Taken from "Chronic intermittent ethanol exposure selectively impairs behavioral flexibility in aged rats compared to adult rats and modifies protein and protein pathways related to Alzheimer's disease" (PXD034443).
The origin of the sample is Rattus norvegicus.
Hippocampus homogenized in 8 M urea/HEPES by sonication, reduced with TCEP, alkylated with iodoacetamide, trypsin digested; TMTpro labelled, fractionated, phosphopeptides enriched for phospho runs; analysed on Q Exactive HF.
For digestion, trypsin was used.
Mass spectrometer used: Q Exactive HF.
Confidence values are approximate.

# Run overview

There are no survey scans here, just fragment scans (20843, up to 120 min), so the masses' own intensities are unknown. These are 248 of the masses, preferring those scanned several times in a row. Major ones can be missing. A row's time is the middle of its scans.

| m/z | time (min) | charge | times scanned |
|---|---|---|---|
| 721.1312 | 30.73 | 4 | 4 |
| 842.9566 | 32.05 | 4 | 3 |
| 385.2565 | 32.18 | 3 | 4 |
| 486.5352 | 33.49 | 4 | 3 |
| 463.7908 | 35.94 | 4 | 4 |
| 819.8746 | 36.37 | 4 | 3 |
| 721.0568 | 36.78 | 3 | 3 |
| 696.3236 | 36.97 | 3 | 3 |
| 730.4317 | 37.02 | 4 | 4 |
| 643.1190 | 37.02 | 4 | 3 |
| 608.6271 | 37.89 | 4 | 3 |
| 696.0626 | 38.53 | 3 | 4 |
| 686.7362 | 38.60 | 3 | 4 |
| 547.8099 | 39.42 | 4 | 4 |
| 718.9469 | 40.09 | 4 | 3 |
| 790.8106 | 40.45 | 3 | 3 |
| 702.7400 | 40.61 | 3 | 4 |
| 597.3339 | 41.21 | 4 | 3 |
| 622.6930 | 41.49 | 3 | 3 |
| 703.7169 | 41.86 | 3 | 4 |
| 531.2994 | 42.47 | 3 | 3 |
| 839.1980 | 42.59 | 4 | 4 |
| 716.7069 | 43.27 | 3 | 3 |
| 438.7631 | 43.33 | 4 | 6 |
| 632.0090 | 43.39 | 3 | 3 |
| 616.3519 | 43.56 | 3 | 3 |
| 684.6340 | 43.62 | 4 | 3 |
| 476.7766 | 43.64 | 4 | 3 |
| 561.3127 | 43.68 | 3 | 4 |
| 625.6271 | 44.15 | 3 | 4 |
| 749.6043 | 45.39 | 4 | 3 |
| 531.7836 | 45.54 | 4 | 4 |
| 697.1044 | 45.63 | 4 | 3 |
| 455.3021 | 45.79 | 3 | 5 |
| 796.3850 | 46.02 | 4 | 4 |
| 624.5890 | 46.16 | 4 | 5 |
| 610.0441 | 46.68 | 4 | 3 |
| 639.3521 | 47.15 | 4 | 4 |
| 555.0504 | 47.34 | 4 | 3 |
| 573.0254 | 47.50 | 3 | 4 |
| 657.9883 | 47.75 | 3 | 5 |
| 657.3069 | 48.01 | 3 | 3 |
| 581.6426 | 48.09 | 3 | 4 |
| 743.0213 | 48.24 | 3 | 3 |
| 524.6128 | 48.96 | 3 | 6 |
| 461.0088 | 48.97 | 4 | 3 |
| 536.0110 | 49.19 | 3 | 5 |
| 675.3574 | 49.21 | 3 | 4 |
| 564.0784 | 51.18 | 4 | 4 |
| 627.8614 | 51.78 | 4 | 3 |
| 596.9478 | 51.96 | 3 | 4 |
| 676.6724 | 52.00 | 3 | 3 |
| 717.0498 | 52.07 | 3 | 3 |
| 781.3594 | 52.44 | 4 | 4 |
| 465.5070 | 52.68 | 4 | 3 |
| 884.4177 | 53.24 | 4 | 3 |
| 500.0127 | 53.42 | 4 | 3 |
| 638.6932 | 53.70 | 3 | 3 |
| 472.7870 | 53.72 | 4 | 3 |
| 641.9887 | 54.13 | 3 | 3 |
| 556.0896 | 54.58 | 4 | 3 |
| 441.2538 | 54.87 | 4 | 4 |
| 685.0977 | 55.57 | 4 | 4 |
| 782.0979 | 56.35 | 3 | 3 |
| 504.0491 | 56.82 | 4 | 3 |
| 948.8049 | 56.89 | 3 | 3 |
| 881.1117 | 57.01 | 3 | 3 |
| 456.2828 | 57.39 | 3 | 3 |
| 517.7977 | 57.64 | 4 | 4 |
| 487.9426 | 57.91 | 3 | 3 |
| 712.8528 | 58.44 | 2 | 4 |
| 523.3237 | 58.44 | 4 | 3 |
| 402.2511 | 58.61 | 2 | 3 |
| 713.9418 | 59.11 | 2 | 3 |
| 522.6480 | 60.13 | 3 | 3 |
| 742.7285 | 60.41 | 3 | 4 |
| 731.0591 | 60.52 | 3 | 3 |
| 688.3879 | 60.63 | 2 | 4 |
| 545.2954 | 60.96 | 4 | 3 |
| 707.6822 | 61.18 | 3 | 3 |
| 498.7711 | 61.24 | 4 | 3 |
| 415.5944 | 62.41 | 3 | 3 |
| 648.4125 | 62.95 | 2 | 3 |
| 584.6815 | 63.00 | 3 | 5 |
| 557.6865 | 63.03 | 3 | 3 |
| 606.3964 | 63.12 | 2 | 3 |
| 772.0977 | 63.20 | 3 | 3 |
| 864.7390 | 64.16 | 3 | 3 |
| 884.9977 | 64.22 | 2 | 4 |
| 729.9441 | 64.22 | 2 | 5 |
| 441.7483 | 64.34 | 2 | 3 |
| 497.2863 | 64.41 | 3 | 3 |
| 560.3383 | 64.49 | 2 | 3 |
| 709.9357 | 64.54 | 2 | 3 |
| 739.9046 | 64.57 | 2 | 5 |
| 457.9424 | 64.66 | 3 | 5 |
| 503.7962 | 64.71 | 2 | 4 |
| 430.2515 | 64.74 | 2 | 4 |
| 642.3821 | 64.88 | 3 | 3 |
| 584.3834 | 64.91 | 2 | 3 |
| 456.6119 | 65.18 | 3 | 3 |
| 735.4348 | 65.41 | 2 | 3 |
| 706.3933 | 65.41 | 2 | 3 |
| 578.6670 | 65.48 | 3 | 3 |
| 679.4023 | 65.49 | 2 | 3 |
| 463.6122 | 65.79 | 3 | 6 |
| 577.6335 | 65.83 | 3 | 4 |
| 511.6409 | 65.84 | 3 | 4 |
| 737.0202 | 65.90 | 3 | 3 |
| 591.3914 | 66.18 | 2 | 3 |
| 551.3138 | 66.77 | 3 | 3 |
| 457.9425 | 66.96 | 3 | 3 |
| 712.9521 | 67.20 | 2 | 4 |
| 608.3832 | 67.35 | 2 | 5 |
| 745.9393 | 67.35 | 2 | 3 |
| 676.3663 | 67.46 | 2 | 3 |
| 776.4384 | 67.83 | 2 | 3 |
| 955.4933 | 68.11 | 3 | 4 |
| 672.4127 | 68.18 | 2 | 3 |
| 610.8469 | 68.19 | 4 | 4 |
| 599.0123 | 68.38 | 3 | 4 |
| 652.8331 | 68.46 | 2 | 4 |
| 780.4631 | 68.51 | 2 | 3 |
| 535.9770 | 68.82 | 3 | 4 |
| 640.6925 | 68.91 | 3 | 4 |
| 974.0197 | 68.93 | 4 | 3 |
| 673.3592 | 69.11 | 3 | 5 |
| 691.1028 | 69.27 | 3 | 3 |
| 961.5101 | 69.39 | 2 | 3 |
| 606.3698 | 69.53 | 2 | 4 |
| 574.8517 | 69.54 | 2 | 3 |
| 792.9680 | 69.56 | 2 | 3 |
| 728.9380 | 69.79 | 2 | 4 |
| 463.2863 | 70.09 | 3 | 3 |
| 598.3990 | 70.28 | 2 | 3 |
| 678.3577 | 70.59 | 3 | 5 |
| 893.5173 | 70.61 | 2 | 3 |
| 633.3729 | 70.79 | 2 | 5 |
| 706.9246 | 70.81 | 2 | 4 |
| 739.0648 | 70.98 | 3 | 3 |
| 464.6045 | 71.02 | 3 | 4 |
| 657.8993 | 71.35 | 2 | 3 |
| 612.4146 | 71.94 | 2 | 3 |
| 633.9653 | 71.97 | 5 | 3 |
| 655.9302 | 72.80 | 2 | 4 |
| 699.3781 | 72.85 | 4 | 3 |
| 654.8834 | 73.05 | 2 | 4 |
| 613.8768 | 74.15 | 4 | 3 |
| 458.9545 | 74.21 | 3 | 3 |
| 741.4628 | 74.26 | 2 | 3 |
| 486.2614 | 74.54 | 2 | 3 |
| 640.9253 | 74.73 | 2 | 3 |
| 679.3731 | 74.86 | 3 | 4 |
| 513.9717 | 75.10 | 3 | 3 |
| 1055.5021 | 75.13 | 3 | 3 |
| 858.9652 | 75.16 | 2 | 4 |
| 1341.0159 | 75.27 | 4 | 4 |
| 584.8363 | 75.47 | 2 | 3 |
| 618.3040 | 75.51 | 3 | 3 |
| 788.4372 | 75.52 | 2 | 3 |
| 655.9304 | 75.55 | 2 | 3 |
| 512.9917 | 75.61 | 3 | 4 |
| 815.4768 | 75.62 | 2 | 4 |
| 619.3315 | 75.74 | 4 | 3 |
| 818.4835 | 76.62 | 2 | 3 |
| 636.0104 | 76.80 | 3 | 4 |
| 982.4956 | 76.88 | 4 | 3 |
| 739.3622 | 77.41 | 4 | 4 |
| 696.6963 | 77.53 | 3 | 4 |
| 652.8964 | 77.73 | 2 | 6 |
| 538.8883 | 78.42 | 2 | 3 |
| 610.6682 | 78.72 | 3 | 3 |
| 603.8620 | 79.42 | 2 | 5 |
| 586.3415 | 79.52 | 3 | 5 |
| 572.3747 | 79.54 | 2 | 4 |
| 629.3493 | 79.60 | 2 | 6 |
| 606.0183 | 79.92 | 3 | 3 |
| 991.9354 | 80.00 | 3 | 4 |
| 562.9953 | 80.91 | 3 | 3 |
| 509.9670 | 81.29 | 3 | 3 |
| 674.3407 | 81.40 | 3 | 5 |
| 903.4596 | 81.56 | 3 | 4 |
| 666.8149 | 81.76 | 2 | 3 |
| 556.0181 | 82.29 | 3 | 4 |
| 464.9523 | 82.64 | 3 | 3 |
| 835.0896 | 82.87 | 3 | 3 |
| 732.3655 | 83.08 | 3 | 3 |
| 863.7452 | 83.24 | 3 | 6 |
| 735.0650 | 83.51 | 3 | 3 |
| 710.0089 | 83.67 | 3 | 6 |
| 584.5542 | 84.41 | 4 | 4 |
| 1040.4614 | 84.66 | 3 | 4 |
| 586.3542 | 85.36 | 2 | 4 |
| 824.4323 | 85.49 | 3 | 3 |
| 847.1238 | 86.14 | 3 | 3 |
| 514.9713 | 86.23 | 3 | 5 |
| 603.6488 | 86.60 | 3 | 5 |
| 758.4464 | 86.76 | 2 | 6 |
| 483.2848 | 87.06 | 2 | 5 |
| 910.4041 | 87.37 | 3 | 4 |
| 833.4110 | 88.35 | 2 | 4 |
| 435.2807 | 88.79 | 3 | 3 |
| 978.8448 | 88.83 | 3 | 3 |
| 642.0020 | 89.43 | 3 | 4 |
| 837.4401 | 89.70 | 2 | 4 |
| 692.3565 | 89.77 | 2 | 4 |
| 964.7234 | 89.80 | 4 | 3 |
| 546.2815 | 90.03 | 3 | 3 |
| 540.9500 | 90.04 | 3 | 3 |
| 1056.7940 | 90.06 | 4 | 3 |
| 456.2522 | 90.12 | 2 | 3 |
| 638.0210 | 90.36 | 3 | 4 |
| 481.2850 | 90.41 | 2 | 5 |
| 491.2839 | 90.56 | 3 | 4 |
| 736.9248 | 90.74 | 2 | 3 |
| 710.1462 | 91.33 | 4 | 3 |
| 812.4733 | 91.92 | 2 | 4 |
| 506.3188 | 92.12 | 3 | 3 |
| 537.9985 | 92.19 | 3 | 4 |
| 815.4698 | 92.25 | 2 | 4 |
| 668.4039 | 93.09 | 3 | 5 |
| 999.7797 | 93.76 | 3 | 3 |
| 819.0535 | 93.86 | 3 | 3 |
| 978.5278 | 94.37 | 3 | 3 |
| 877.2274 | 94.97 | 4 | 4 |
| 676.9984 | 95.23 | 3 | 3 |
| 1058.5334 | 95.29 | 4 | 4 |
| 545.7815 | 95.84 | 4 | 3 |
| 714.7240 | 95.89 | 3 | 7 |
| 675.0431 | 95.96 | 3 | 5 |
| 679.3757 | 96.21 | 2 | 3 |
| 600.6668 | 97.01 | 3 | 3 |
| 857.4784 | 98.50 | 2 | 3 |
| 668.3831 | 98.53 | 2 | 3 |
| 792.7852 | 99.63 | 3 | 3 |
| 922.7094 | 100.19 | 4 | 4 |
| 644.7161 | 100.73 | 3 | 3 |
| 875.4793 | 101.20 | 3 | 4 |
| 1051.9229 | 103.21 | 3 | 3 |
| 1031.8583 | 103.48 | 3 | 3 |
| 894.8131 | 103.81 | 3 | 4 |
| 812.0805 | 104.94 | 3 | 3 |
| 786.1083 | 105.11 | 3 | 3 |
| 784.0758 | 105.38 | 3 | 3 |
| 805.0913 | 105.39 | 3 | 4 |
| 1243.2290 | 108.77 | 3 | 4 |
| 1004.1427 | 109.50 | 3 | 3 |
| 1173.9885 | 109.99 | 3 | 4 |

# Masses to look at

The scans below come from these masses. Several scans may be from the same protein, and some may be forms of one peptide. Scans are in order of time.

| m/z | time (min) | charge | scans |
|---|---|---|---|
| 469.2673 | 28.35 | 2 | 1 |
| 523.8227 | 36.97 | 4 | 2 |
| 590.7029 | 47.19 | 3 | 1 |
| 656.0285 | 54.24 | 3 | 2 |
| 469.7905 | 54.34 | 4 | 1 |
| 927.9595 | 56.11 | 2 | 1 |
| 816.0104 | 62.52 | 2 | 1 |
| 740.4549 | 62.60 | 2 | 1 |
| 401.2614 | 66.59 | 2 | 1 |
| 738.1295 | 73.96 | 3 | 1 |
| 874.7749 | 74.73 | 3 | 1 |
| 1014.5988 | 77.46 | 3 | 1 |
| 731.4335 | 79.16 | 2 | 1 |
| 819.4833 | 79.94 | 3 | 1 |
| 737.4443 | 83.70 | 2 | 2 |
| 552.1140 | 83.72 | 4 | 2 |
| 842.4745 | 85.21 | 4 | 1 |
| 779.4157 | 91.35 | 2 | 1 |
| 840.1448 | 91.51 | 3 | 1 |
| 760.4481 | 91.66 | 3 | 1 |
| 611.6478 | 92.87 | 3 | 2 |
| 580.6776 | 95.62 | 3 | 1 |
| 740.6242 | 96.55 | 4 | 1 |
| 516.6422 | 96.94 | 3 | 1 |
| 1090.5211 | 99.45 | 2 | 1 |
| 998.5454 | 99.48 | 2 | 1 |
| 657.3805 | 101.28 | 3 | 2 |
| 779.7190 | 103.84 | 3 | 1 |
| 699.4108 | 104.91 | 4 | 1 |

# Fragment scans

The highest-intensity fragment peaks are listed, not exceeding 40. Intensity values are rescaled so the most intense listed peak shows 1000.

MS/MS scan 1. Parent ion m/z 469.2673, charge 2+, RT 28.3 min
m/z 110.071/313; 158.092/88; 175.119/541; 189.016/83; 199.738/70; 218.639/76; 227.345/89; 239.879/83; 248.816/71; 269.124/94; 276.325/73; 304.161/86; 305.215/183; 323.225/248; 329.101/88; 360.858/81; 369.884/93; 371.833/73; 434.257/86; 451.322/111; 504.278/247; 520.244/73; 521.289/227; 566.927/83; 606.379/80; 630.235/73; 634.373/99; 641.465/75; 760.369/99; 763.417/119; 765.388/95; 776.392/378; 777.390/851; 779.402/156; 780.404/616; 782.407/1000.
Peak labels: none
Best hit: unidentified

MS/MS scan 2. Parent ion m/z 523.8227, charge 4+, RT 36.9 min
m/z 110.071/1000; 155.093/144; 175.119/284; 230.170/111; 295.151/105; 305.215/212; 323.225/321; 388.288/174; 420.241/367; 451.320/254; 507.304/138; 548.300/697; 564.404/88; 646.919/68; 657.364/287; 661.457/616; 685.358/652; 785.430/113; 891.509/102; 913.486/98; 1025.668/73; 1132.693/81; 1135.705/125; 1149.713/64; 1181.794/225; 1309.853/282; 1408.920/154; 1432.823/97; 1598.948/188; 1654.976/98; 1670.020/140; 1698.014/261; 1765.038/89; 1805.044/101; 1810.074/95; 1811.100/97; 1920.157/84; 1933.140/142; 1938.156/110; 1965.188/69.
Peak labels:
110.07,Imm-H
305.22,intact tag
420.24,b1
451.32,y1
548.30,b2
564.40,y2
657.36,a3
661.46,y3
685.36,b3
Best hit: [TMTpro]-DQHVQSK[TMTpro]PLK[TMTpro] (firm)

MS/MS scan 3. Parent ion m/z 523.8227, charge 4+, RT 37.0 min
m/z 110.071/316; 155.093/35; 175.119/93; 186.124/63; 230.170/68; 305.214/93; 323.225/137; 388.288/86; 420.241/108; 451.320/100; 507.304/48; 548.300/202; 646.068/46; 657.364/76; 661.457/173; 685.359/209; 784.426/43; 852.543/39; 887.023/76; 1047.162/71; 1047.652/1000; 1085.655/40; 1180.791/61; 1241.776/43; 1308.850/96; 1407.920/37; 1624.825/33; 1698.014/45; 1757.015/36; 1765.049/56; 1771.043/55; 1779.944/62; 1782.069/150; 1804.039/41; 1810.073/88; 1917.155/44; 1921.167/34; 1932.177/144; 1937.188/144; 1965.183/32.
The same precursor as scan 2 and at about the same time. Shared peaks include scan 2's b1, b2, b3, y1 and y3.
Peak labels:
110.07,Imm-H
305.21,intact tag
420.24,b1
451.32,y1
548.30,b2
657.36,a3
661.46,y3
685.36,b3
784.43,b4
1180.79,y5
1308.85,y6
1407.92,y7
Best hit: [TMTpro]-DQHVQSK[TMTpro]PLK[TMTpro] (firm)

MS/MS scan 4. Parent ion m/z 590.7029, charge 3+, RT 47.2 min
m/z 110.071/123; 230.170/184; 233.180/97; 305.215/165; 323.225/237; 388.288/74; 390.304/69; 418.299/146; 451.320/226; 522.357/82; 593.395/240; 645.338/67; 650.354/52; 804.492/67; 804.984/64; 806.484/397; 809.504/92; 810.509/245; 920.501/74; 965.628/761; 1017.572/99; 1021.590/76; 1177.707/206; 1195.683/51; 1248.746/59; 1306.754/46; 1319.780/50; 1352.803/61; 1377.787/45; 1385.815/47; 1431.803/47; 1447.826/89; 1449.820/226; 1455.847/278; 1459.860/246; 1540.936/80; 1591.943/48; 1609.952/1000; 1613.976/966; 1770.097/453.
Peak labels:
305.22,intact tag
390.30,a1
418.30,b1
451.32,y1
522.36,y2
593.40,y3
920.50,y6
965.63,b3
1177.71,b5
1248.75,b6
1319.78,b7
1352.80,y7
1770.10,p
Best hit: [TMTpro]-IK[TMTpro]DPDAAK[TMTpro] (firm)

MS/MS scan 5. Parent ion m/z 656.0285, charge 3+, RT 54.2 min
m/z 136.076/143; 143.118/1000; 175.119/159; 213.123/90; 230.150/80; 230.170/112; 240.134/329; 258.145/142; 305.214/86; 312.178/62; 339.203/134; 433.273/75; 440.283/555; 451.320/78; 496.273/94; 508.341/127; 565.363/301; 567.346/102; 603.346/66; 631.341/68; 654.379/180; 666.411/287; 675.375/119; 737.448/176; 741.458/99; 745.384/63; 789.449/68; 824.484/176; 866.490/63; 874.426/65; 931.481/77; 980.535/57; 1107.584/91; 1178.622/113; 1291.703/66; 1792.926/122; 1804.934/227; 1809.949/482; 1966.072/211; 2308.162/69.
Peak labels: none
Best hit: no confident match

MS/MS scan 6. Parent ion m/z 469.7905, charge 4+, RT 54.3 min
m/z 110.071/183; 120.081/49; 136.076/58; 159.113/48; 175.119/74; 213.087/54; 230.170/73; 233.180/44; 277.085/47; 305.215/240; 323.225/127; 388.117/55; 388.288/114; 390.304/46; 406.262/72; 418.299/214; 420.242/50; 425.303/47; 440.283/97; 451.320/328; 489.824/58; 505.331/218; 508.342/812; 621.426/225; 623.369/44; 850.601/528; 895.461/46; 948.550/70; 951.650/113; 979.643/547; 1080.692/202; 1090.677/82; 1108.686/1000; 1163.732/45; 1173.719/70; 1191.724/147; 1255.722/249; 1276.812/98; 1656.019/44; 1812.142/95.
Peak labels:
277.09,EM[Oxidation] internal
305.22,intact tag
390.30,a1
418.30,b1
451.32,y1
508.34,y2
621.43,y3
850.60,b2
951.65,a3
979.64,b3
1080.69,a4
1090.68,b4-H2O
1108.69,b4
1191.72,b5-CH4SO
1255.72,b5
Best hit: [TMTpro]-LK[TMTpro]EEM[Oxidation]LGK[TMTpro] (firm)

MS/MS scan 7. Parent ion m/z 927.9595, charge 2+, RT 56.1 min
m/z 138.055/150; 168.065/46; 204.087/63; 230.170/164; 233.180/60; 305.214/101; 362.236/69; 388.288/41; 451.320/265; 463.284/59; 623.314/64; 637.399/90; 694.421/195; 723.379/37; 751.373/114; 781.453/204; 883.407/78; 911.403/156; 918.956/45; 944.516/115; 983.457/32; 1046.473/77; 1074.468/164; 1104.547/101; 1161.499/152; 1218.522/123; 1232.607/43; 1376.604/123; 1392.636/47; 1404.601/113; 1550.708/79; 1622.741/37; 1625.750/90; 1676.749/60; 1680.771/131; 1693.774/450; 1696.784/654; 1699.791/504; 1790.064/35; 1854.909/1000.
Peak labels:
305.21,intact tag
362.24,b1
451.32,y1
463.28,b2
623.31,b3
637.40,y2
694.42,y3
723.38,a4
751.37,b4
781.45,y4
883.41,a5
911.40,b5
918.96,p-H2O(2+)
944.52,y5
1046.47,a6
1074.47,b6
1104.55,y6
1161.50,b7
1218.52,b8
1232.61,y7
1376.60,a9
1392.64,y8
1404.60,b9
1854.91,p
Best hit: [TMTpro]-GTC[Carbamidomethyl]QC[Carbamidomethyl]YSGWK[TMTpro] (firm)

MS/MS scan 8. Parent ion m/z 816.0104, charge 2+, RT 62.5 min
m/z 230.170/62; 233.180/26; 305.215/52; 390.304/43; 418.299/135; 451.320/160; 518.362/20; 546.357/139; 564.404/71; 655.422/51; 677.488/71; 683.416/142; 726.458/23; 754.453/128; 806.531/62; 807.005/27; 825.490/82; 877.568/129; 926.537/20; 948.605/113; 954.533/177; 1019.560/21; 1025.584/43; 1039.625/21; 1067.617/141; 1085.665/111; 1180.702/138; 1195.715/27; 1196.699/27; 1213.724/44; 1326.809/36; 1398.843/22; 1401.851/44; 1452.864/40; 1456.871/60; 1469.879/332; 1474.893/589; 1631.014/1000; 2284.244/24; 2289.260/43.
Peak labels:
305.22,intact tag
390.30,a1
418.30,b1
451.32,y1
518.36,a2
546.36,b2
564.40,y2
655.42,a3
677.49,y3
683.42,b3
726.46,a4
754.45,b4
806.53,y4
807.01,p-H2O(2+)
825.49,b5
877.57,y5
926.54,a6
948.61,y6
954.53,b6
1039.63,a7
1067.62,b7
1085.67,y7
1180.70,b8
1195.72,y8-H2O
1196.70,y8-NH3
1213.72,y8
1631.01,p
Best hit: [TMTpro]-LQHAAELIK[TMTpro] (firm)

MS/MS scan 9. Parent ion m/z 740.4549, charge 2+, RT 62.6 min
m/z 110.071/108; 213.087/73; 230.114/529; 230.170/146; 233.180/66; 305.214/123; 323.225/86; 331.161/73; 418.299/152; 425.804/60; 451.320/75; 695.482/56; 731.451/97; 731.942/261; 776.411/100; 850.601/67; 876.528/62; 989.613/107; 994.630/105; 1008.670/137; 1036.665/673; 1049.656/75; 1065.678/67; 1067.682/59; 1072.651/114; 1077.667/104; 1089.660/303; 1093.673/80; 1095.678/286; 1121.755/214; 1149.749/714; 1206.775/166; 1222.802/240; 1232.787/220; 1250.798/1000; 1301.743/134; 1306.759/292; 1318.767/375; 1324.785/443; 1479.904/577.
Peak labels:
213.09,y2-NH3
230.11,y2
305.21,intact tag
331.16,y3
418.30,b1
731.45,p-H2O(2+)
731.94,p-NH3(2+)
850.60,b2
1008.67,a4
1036.67,b4
1121.76,a5
1149.75,b5
1222.80,a6
1232.79,b6-H2O
1250.80,b6
1479.90,p
Best hit: [TMTpro]-LK[TMTpro]GELTPN (firm)

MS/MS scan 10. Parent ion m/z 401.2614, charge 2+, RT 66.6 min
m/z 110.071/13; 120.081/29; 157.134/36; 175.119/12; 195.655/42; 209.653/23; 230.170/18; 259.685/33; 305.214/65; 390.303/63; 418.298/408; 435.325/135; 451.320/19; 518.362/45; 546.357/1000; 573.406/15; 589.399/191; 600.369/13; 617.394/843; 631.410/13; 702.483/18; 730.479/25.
Peak labels: none
Best hit: not identified

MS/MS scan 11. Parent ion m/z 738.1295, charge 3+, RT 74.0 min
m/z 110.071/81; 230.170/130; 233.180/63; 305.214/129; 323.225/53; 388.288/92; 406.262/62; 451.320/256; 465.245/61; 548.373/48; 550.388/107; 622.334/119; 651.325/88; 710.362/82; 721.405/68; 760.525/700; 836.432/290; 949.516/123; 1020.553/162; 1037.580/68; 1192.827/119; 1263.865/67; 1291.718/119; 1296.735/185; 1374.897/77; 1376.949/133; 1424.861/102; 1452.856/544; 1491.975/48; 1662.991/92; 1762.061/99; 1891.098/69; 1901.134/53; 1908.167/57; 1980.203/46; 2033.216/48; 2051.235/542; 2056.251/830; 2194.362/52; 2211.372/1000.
Peak labels:
305.21,intact tag
406.26,b1
451.32,y1
550.39,y2
622.33,b3
721.41,b4
760.53,y4
836.43,b5
949.52,b6
1020.55,b7
1192.83,y5
1263.87,y6
1376.95,y7
1424.86,a8
1452.86,b8
1491.98,y8
1662.99,b10
1762.06,b11
Best hit: [TMTpro]-TSEVDLAK[TMTpro]PLVK[TMTpro] (firm)

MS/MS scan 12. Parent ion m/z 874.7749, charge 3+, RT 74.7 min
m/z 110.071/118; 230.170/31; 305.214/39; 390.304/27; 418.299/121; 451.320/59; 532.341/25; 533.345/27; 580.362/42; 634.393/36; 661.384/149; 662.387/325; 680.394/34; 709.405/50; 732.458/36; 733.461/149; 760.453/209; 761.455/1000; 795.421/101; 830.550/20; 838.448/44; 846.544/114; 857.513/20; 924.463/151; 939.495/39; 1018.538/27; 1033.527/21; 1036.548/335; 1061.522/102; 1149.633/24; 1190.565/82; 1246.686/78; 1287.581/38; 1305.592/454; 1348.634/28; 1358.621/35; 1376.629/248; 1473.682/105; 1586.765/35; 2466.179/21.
Peak labels:
110.07,Imm-H
305.21,intact tag
451.32,y1
580.36,y2
662.39,b3-H2O
680.39,b3
709.41,y3
795.42,b4
838.45,y4
924.46,b5
939.50,y5
1018.54,y6-H2O
1033.53,a6
1036.55,y6
1061.52,b6
1149.63,y7
1190.57,b7
1246.69,y8
1287.58,b8-H2O
1305.59,b8
1348.63,a9
1358.62,b9-H2O
1376.63,b9
1473.68,b10
1586.77,b11
Best hit: [TMTpro]-FLDDEHEDAPLPTEEEK[TMTpro] (firm)

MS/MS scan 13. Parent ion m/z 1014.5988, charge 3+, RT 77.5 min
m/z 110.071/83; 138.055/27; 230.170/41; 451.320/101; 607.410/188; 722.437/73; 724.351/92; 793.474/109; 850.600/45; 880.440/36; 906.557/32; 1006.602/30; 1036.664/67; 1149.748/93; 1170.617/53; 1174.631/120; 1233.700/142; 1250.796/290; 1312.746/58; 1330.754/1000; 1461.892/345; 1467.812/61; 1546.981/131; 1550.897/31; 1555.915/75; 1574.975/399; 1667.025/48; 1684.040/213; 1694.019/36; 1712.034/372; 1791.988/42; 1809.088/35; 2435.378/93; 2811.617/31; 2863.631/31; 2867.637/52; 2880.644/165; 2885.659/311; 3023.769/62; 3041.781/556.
Relative to scan 9, this peptide measures about 1561.88 Da heavier. Shared peaks include that scan's b2, b4, b5 and b6. Shifted by that mass: scan 9's y2 to 1791.99 (y14 here).
Peak labels:
110.07,Imm-H
451.32,y1
607.41,y3
722.44,y4
793.47,y5
850.60,b2
906.56,y6
1036.66,b4
1149.75,b5
1233.70,y9
1250.80,b6
1312.75,y19(2+)
1330.75,y10
1461.89,b8
1467.81,y11
1546.98,a9
1574.98,b9
1684.04,a10
1694.02,b10-H2O
1712.03,b10
1791.99,y14
1809.09,b11
2435.38,b17
3041.78,p
Best hit: [TMTpro]-LK[TMTpro]GELTPNLHPPETIADGVK[TMTpro] (firm)

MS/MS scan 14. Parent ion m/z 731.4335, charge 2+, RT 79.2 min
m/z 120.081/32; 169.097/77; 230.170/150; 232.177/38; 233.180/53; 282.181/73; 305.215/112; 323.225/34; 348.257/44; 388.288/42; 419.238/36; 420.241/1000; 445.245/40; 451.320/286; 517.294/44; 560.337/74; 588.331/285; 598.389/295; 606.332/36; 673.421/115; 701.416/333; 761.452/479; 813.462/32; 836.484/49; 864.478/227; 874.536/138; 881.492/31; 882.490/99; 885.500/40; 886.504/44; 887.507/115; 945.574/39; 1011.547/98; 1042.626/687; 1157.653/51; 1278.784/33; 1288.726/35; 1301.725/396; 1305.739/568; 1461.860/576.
Peak labels:
120.08,Imm-F
169.10,PA internal
282.18,PAI internal
305.22,intact tag
420.24,b1
445.25,PAIY internal
451.32,y1
517.29,b2
560.34,a3
588.33,b3
598.39,y2
673.42,a4
701.42,b4
761.45,y3
836.48,a5
864.48,b5
874.54,y4
945.57,y5
1011.55,b6
1042.63,y6
1461.86,p
Best hit: [TMTpro]-DPAIYFK[TMTpro] (firm)

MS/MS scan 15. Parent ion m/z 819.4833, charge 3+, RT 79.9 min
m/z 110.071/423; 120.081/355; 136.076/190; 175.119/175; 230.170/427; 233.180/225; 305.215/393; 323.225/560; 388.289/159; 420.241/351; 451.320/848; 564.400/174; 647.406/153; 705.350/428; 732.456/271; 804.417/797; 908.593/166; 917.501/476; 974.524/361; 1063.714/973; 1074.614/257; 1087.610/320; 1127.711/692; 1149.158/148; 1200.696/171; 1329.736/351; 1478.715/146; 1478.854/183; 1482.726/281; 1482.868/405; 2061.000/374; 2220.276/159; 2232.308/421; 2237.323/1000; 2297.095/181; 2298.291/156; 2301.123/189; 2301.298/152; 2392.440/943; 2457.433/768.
Peak labels:
305.22,intact tag
420.24,b1
451.32,y1
705.35,b4
804.42,b5
917.50,b6
974.52,b7
1063.71,y4-CH4SO
1087.61,b8
1127.71,y4
1200.70,b9
1329.74,b10
Best hit: [TMTpro]-DNNGVIGLLEPM[Oxidation]K[TMTpro]K[TMTpro] (firm)

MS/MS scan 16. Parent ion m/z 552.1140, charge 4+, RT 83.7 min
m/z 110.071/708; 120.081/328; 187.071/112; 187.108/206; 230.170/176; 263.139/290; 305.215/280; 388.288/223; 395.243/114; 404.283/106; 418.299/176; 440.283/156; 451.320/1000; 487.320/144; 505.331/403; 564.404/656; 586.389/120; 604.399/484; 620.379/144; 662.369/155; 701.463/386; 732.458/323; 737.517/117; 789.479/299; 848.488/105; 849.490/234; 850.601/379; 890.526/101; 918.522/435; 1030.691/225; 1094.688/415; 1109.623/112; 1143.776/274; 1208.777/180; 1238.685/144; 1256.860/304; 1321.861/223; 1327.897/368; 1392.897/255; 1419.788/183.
Peak labels:
110.07,Imm-H
305.22,intact tag
451.32,y1
564.40,y2
701.46,y3
737.52,b1
850.60,b2
1030.69,b4-CH4SO
1094.69,b4
1143.78,b5-CH4SO
1256.86,b6-CH4SO
1327.90,b7-CH4SO
Best hit: [TMTpro]-K[TMTpro]LPM[Oxidation]ILALHLK[TMTpro] (firm)

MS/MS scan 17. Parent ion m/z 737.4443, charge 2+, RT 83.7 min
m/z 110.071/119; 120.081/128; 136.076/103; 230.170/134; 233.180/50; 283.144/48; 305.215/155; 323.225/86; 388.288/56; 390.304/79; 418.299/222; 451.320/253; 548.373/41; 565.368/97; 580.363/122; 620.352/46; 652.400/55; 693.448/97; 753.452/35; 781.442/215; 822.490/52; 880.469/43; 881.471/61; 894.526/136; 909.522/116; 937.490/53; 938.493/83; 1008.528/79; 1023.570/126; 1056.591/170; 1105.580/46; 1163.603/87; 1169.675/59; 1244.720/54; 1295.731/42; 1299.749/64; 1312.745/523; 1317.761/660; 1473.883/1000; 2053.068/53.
Peak labels:
120.08,Imm-F
305.22,intact tag
390.30,a1
418.30,b1
451.32,y1
565.37,b2
580.36,y2
652.40,b3
693.45,y3
753.45,a4
781.44,b4
822.49,y4
894.53,b5
909.52,y5
1023.57,b6
1056.59,y6
1473.88,p
Best hit: [TMTpro]-LFSEIEK[TMTpro] (firm)

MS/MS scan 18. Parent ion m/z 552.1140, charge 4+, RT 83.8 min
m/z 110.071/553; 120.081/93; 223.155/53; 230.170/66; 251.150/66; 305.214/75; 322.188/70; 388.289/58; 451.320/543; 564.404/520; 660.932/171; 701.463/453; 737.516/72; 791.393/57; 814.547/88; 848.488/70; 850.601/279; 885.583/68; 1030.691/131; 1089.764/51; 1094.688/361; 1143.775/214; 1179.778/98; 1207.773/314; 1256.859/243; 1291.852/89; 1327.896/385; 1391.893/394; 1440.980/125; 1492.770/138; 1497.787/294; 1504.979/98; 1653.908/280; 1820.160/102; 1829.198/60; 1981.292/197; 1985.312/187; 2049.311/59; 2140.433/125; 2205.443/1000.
The same precursor as scan 16 and at about the same time. Shared peaks include that scan's b1, b2, b4, y1, y2 and y3.
Peak labels:
110.07,Imm-H
223.16,LH-CO internal
251.15,LH internal
305.21,intact tag
322.19,ALH internal
451.32,y1
564.40,y2
660.93,b6(2+)
701.46,y3
737.52,b1
814.55,y4
850.60,b2
885.58,y5
1030.69,b4-CH4SO
1094.69,b4
1143.78,b5-CH4SO
1179.78,a5
1207.77,b5
1256.86,b6-CH4SO
1327.90,b7-CH4SO
1391.89,b7
1440.98,b8-CH4SO
1504.98,b8
2205.44,p
Best hit: [TMTpro]-K[TMTpro]LPM[Oxidation]ILALHLK[TMTpro] (firm)

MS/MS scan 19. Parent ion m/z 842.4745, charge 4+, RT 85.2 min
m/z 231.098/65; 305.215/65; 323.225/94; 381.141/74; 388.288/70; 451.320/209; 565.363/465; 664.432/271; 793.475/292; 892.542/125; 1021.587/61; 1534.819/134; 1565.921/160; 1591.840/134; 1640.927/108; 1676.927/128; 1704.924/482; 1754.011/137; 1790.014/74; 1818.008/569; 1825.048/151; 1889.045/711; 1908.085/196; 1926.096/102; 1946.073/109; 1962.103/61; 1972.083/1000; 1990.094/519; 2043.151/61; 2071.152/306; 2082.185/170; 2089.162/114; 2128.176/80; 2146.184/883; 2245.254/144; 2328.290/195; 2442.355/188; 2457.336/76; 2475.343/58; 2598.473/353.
Peak labels: none
Best hit: unassigned

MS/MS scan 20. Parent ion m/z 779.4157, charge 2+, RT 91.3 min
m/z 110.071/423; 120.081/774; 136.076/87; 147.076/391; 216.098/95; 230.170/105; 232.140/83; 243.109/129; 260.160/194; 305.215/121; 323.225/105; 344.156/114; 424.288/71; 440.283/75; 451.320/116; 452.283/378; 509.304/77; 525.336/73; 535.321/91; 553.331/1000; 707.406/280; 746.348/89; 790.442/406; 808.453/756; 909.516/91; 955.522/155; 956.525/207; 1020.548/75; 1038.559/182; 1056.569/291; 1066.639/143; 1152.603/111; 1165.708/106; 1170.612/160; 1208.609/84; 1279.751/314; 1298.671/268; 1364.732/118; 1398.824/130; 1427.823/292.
Peak labels:
120.08,Imm-F
147.08,y1
216.10,TN internal
243.11,NQ internal
260.16,y2
305.22,intact tag
344.16,TNQ internal
424.29,a1
452.28,b1
525.34,a2
535.32,b2-H2O
553.33,b2
707.41,b4
790.44,b5-H2O
808.45,b5
955.52,b6
1038.56,b7-H2O
1056.57,b7
1152.60,b8-H2O
1170.61,b8
1298.67,b9
Best hit: [TMTpro]-FTPGTFTNQIQ (firm)

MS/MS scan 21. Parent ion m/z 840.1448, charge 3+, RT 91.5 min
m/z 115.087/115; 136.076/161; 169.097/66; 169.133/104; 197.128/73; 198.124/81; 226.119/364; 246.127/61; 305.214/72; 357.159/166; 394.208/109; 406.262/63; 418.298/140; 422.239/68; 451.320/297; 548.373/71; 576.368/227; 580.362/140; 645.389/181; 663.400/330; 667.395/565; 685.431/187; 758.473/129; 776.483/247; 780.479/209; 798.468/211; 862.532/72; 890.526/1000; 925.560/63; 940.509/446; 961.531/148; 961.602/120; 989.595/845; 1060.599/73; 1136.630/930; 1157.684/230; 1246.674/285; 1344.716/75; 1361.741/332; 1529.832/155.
Peak labels:
169.10,PA internal
169.13,VP-CO internal
197.13,VP internal
198.12,PQ-CO internal
226.12,PQ internal
305.21,intact tag
357.16,PVC[Carbamidomethyl] internal
394.21,PAPQ internal
406.26,b1
422.24,PQPV internal
451.32,y1
548.37,a3
576.37,b3
580.36,y2
645.39,b4-H2O
663.40,b4
667.40,y3
758.47,b5-H2O
776.48,b5
780.48,y4
862.53,a6
890.53,b6
940.51,y5
961.60,a7
989.60,b7
1136.63,y7
1157.68,b9
1246.67,y8-H2O
1344.72,y9-NH3
1361.74,y9
1529.83,y11
Best hit: [TMTpro]-TGISLNVPAPQPVC[Carbamidomethyl]ISEK[TMTpro] (firm)

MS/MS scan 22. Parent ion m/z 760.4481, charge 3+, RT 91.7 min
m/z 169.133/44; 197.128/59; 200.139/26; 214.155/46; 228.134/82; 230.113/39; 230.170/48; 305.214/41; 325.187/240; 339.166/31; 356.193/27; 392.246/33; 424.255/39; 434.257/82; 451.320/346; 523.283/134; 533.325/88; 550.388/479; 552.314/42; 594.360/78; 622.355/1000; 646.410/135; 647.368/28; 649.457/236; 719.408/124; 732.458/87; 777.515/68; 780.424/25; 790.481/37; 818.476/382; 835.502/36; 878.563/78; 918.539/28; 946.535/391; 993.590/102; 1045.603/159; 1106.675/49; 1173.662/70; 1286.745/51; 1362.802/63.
Peak labels:
169.13,VP-CO internal
197.13,VP internal
200.14,VQ-CO internal
228.13,VQ internal
230.11,TQ internal
305.21,intact tag
325.19,PVQ internal
356.19,QVQ internal
392.25,b1
424.26,VPVQ internal
451.32,y1
523.28,b2
550.39,y2
552.31,PVQVQ internal
594.36,a3
622.36,b3
649.46,y3
719.41,b4
777.52,y4
790.48,a5
818.48,b5
878.56,y5
918.54,a6
946.54,b6
993.59,y6
1045.60,b7
1106.68,y7
1173.66,b8
1286.75,b9
Best hit: [TMTpro]-SMVPVQVQLDTQVVK[TMTpro] (firm)

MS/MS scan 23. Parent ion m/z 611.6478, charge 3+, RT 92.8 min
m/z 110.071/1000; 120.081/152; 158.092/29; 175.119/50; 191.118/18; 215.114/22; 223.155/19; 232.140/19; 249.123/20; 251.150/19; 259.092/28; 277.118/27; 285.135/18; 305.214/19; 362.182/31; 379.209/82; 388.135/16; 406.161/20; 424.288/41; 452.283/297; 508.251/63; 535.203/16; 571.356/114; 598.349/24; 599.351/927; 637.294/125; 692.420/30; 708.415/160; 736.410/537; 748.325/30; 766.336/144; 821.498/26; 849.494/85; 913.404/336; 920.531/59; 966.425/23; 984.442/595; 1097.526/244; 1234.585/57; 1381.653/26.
Peak labels:
110.07,Imm-H
120.08,Imm-F
158.09,y1-NH3
175.12,y1
215.11,y2-NH3
223.16,HL-CO internal
232.14,y2
249.12,FE-CO internal
251.15,HL internal
259.09,EE internal
277.12,FE internal
285.14,FH internal
305.21,intact tag
362.18,y3-NH3
379.21,y3
388.14,EEE internal
406.16,FEE internal
424.29,a1
452.28,b1
508.25,y4
535.20,FEEE internal
571.36,a2
599.35,b2
637.29,y5
708.42,a3
736.41,b3
748.33,y6-H2O
766.34,y6
821.50,a4
849.49,b4
913.40,y7
920.53,b5
966.43,y8-H2O
984.44,y8
1097.53,y9
1234.59,y10
1381.65,y11
Best hit: [TMTpro]-FFHLAFEEEFGR (firm)

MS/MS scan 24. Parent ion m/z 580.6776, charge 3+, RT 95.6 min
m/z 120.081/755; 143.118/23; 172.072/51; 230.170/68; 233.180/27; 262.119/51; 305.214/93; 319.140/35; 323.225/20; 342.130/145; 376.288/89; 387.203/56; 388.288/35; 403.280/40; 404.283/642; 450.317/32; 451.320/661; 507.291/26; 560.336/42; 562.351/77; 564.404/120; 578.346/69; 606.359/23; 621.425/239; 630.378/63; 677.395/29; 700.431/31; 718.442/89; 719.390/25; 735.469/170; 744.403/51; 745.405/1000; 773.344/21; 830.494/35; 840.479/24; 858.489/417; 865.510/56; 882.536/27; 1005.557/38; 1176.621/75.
Peak labels:
120.08,Imm-F
172.07,NG internal
262.12,FN internal
305.21,intact tag
319.14,FNG internal
342.13,PED internal
376.29,a1
404.28,b1
451.32,y1
564.40,y2
621.43,y3
630.38,b3
718.44,y4-NH3
735.47,y4
745.41,b4
830.49,a5
840.48,b5-H2O
858.49,b5
865.51,y5-NH3
882.54,y5
1005.56,b6
1176.62,b8
Best hit: [TMTpro]-VPEDLFNGLK[TMTpro] (firm)

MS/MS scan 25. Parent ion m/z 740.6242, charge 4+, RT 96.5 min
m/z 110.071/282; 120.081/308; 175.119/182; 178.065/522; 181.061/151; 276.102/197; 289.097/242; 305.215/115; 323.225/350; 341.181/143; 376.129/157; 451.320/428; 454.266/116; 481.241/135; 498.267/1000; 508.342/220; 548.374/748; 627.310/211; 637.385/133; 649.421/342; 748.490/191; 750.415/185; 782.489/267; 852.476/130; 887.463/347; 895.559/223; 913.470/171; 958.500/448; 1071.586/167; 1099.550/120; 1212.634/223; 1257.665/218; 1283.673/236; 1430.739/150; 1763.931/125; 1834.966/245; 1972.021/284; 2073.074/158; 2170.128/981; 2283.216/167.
Peak labels:
110.07,Imm-H
120.08,Imm-F
175.12,y1
276.10,SMG internal
305.22,intact tag
481.24,y4-NH3
498.27,y4
627.31,y5
887.46,y7
958.50,y8
1071.59,y9
1257.67,y10
Best hit: [TMTpro]-C[Carbamidomethyl]QSMGLLPTHASDWLAFIEPPER (good)

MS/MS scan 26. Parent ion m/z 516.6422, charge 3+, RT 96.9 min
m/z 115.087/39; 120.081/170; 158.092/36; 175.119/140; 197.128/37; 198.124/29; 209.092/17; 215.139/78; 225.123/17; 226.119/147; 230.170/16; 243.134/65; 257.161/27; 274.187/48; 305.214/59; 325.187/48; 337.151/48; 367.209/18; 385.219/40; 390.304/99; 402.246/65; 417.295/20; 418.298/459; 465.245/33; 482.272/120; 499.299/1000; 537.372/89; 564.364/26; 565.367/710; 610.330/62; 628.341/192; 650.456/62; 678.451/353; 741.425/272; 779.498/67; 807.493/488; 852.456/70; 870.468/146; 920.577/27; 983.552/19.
Peak labels:
120.08,Imm-F
158.09,y1-NH3
175.12,y1
198.12,PQ-CO internal
215.14,LE-CO internal
225.12,LE-H2O internal
226.12,PQ internal
243.13,LE internal
257.16,y2-NH3
274.19,y2
305.21,intact tag
325.19,PQV internal
385.22,y3-NH3
390.30,a1
402.25,y3
418.30,b1
482.27,y4-NH3
499.30,y4
537.37,a2
565.37,b2
610.33,y5-H2O
628.34,y5
650.46,a3
678.45,b3
741.43,y6
779.50,a4
807.49,b4
852.46,y7-H2O
870.47,y7
920.58,b5
983.55,y8
Best hit: [TMTpro]-LFLELEPQVR (firm)

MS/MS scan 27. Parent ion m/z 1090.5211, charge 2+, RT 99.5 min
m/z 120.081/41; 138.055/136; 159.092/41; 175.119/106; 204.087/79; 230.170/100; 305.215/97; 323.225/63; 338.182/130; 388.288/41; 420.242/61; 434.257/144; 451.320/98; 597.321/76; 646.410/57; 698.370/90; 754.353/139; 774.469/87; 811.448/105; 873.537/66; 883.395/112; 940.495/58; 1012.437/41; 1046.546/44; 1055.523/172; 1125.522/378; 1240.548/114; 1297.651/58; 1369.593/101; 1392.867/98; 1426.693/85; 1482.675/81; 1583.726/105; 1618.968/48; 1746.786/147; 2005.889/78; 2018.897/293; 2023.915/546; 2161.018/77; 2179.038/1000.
Peak labels:
159.09,Imm-W
175.12,y1
305.22,intact tag
338.18,y2
434.26,b1
597.32,b2
698.37,b3
754.35,y5
811.45,b4
883.40,y6
940.50,b5
1012.44,y7
1055.52,b6
1125.52,y8
1240.55,y9
1297.65,b8
1369.59,y10
1426.69,b9
1482.68,y11
1583.73,y12
1746.79,y13
Best hit: [TMTpro]-EYTIEDLEEWTEYR (firm)

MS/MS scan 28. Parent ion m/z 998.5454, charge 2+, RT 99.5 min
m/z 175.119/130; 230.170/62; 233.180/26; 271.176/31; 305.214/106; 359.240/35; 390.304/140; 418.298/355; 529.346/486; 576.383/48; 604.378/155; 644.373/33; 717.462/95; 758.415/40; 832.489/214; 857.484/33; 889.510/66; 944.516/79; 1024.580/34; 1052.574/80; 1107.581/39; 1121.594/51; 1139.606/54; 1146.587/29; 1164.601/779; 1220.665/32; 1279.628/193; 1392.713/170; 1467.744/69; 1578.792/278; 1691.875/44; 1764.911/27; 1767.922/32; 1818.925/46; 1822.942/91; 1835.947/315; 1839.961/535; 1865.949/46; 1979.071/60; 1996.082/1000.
Peak labels:
175.12,y1
271.18,y2-NH3
305.21,intact tag
359.24,y3
390.30,a1
418.30,b1
529.35,y5
576.38,a2
604.38,b2
644.37,y6
717.46,b3
758.42,y7
832.49,b4
857.48,y8
889.51,b5
944.52,y9
1024.58,a6
1052.57,b6
1107.58,y10
1121.59,b7-H2O
1139.61,b7
1146.59,y11-H2O
1164.60,y11
1220.67,b8-H2O
1279.63,y12
1392.71,y13
1467.74,b10
1578.79,y14
1691.88,b13-NH3
1996.08,p
Best hit: [TMTpro]-LWLDGYSVNDAVALR (firm)

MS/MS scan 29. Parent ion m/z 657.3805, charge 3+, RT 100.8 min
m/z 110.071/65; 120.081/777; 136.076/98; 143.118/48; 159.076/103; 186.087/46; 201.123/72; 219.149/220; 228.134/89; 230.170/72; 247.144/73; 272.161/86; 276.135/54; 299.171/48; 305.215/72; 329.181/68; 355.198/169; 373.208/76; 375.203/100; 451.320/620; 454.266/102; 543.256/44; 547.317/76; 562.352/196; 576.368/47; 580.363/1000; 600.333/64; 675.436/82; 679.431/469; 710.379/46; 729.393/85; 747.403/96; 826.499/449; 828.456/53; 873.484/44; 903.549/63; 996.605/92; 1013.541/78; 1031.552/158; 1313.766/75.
Peak labels:
120.08,Imm-F
159.08,b2
186.09,QG internal
201.12,TV internal
219.15,FV-CO internal
228.13,VQ internal
247.14,FV internal
272.16,b3
276.14,QF internal
299.17,QGI internal
305.22,intact tag
329.18,TVQ internal
355.20,b4-H2O
373.21,b4
375.20,VQF internal
451.32,y1
454.27,b5-H2O
562.35,y2-H2O
580.36,y2
600.33,b6
679.43,y3
729.39,b7-H2O
747.40,b7
826.50,y4
828.46,b8-H2O
996.61,y6
1013.54,b10-H2O
1031.55,b10
Best hit: SALTVQFVQGIFVEK[TMTpro] (firm)

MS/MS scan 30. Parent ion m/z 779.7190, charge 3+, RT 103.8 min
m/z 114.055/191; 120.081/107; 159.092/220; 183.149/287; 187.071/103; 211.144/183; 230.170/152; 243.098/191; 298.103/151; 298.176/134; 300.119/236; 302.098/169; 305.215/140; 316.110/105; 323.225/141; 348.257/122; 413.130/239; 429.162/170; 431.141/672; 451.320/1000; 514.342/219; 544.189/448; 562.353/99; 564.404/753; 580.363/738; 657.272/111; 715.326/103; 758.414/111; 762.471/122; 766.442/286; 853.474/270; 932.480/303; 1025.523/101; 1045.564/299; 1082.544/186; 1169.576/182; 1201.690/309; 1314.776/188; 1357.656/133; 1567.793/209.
Peak labels:
114.06,b1
159.09,Imm-W
183.15,LP-CO internal
187.07,EG internal
211.14,LP internal
243.10,b2
298.18,PLS internal
300.12,b3
302.10,GED internal
305.22,intact tag
429.16,b4
431.14,EGED internal
451.32,y1
544.19,b5
562.35,y2-H2O
580.36,y2
657.27,b6
766.44,y3
853.47,y4
1025.52,y6
1082.54,y7
1169.58,y8
1357.66,y10
1567.79,y12
Best hit: [Acetyl]-AEGEDLLPLSTSGGDSWEK[TMTpro] (firm)

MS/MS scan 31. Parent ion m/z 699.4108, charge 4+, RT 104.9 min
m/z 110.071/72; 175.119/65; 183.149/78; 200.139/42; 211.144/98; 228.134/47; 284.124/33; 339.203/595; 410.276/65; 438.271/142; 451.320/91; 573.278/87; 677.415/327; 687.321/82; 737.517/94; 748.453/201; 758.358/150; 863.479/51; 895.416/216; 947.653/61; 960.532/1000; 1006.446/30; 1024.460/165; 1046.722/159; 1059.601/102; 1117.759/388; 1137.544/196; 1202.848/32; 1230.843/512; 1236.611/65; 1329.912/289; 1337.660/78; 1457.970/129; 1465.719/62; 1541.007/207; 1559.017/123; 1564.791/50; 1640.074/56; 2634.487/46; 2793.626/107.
Peak labels:
110.07,Imm-H
175.12,y1
183.15,PL-CO internal
200.14,VQ-CO internal
211.14,PL internal
228.13,VQ internal
573.28,y4
687.32,y5
737.52,b1
758.36,y6
895.42,y7
947.65,b3
1006.45,y8-H2O
1024.46,y8
1046.72,b4
1117.76,b5
1137.54,y9
1202.85,a6
1230.84,b6
1236.61,y10
1329.91,b7
1337.66,y11
1457.97,b8
1465.72,y12
1541.01,b9-H2O
1559.02,b9
1564.79,y13
1640.07,b10-H2O
Best hit: [TMTpro]-K[TMTpro]PLVALVQTVIEHANPWDR (firm)

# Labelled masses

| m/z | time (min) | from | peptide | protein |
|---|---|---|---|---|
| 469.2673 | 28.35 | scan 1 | no label | - |
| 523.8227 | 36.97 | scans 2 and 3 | [TMTpro]-DQHVQSK[TMTpro]PLK[TMTpro] | Ttc1 |
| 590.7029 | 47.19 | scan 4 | [TMTpro]-IK[TMTpro]DPDAAK[TMTpro] | Calr |
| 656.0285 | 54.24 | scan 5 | no label | - |
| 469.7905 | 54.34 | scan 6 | [TMTpro]-LK[TMTpro]EEM[Oxidation]LGK[TMTpro] | Ttc1 |
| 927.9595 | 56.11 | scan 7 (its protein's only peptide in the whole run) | [TMTpro]-GTC[Carbamidomethyl]QC[Carbamidomethyl]YSGWK[TMTpro] | Tenm2 (rests on one peptide) |
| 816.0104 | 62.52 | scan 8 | [TMTpro]-LQHAAELIK[TMTpro] | Pdcd6ip |
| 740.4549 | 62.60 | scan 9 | [TMTpro]-LK[TMTpro]GELTPN | Srr |
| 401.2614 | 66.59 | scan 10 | no label | - |
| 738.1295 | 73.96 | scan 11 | [TMTpro]-TSEVDLAK[TMTpro]PLVK[TMTpro] | Pdcd6ip |
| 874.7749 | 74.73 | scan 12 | [TMTpro]-FLDDEHEDAPLPTEEEK[TMTpro] | Rapgef4 |
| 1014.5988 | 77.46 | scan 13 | [TMTpro]-LK[TMTpro]GELTPNLHPPETIADGVK[TMTpro] | Srr |
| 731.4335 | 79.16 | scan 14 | [TMTpro]-DPAIYFK[TMTpro] | Calr |
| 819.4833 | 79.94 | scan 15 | [TMTpro]-DNNGVIGLLEPM[Oxidation]K[TMTpro]K[TMTpro] | Rcc1 |
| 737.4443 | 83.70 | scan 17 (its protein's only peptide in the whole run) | [TMTpro]-LFSEIEK[TMTpro] | Sbf2 (rests on one peptide) |
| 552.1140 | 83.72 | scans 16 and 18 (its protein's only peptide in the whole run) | [TMTpro]-K[TMTpro]LPM[Oxidation]ILALHLK[TMTpro] | Usp12 (or a close relative) (rests on one peptide) |
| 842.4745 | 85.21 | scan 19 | no label | - |
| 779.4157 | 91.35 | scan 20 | [TMTpro]-FTPGTFTNQIQ | Rpsa |
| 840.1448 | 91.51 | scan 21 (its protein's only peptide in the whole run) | [TMTpro]-TGISLNVPAPQPVC[Carbamidomethyl]ISEK[TMTpro] | Ralgapa1 (rests on one peptide) |
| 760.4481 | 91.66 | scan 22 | [TMTpro]-SMVPVQVQLDTQVVK[TMTpro] | Rcc1 |
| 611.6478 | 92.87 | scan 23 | [TMTpro]-FFHLAFEEEFGR | Eif3i |
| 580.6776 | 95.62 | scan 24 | [TMTpro]-VPEDLFNGLK[TMTpro] | Ttc1 |
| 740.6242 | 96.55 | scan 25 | [TMTpro]-C[Carbamidomethyl]QSMGLLPTHASDWLAFIEPPER | Emc4 |
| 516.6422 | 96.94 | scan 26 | [TMTpro]-LFLELEPQVR | Gps1 |
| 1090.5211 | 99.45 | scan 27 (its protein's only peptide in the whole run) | [TMTpro]-EYTIEDLEEWTEYR | Sdk2 (rests on one peptide) |
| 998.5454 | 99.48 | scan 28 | [TMTpro]-LWLDGYSVNDAVALR | Fibp |
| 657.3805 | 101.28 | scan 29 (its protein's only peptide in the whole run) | SALTVQFVQGIFVEK[TMTpro] | Rap1a (or a close relative) (rests on one peptide) |
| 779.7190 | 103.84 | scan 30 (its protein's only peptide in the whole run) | [Acetyl]-AEGEDLLPLSTSGGDSWEK[TMTpro] | Tbc1d23 (rests on one peptide) |
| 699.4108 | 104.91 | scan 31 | [TMTpro]-K[TMTpro]PLVALVQTVIEHANPWDR | Tdrd7 |

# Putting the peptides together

- Scans 2, 3, 6 and 24: 3 peptides of Tetratricopeptide repeat domain 1 (Ttc1, A0ABK0LFF9). These scans cover residues 10-19, 38-47 and 243-250 of its 323 residues.
- Scans 4 and 14: 2 peptides of Calreticulin (Calr, P18418). These scans cover residues 18-24 and 208-215 of its 416 residues.
- Scans 8 and 11: 2 peptides of Programmed cell death 6-interacting protein (Pdcd6ip, Q9QZA2). These scans cover residues 12-23 and 282-290 of its 873 residues.
- Scans 9 and 13: 2 peptides of Serine racemase (Srr, Q76EQ0). These scans cover residues 222-241 of its 333 residues.
- Scans 15 and 22: 2 peptides of Regulator of chromosome condensation 1 (Rcc1, A0A8I6AEW5). These scans cover residues 229-257 of its 502 residues.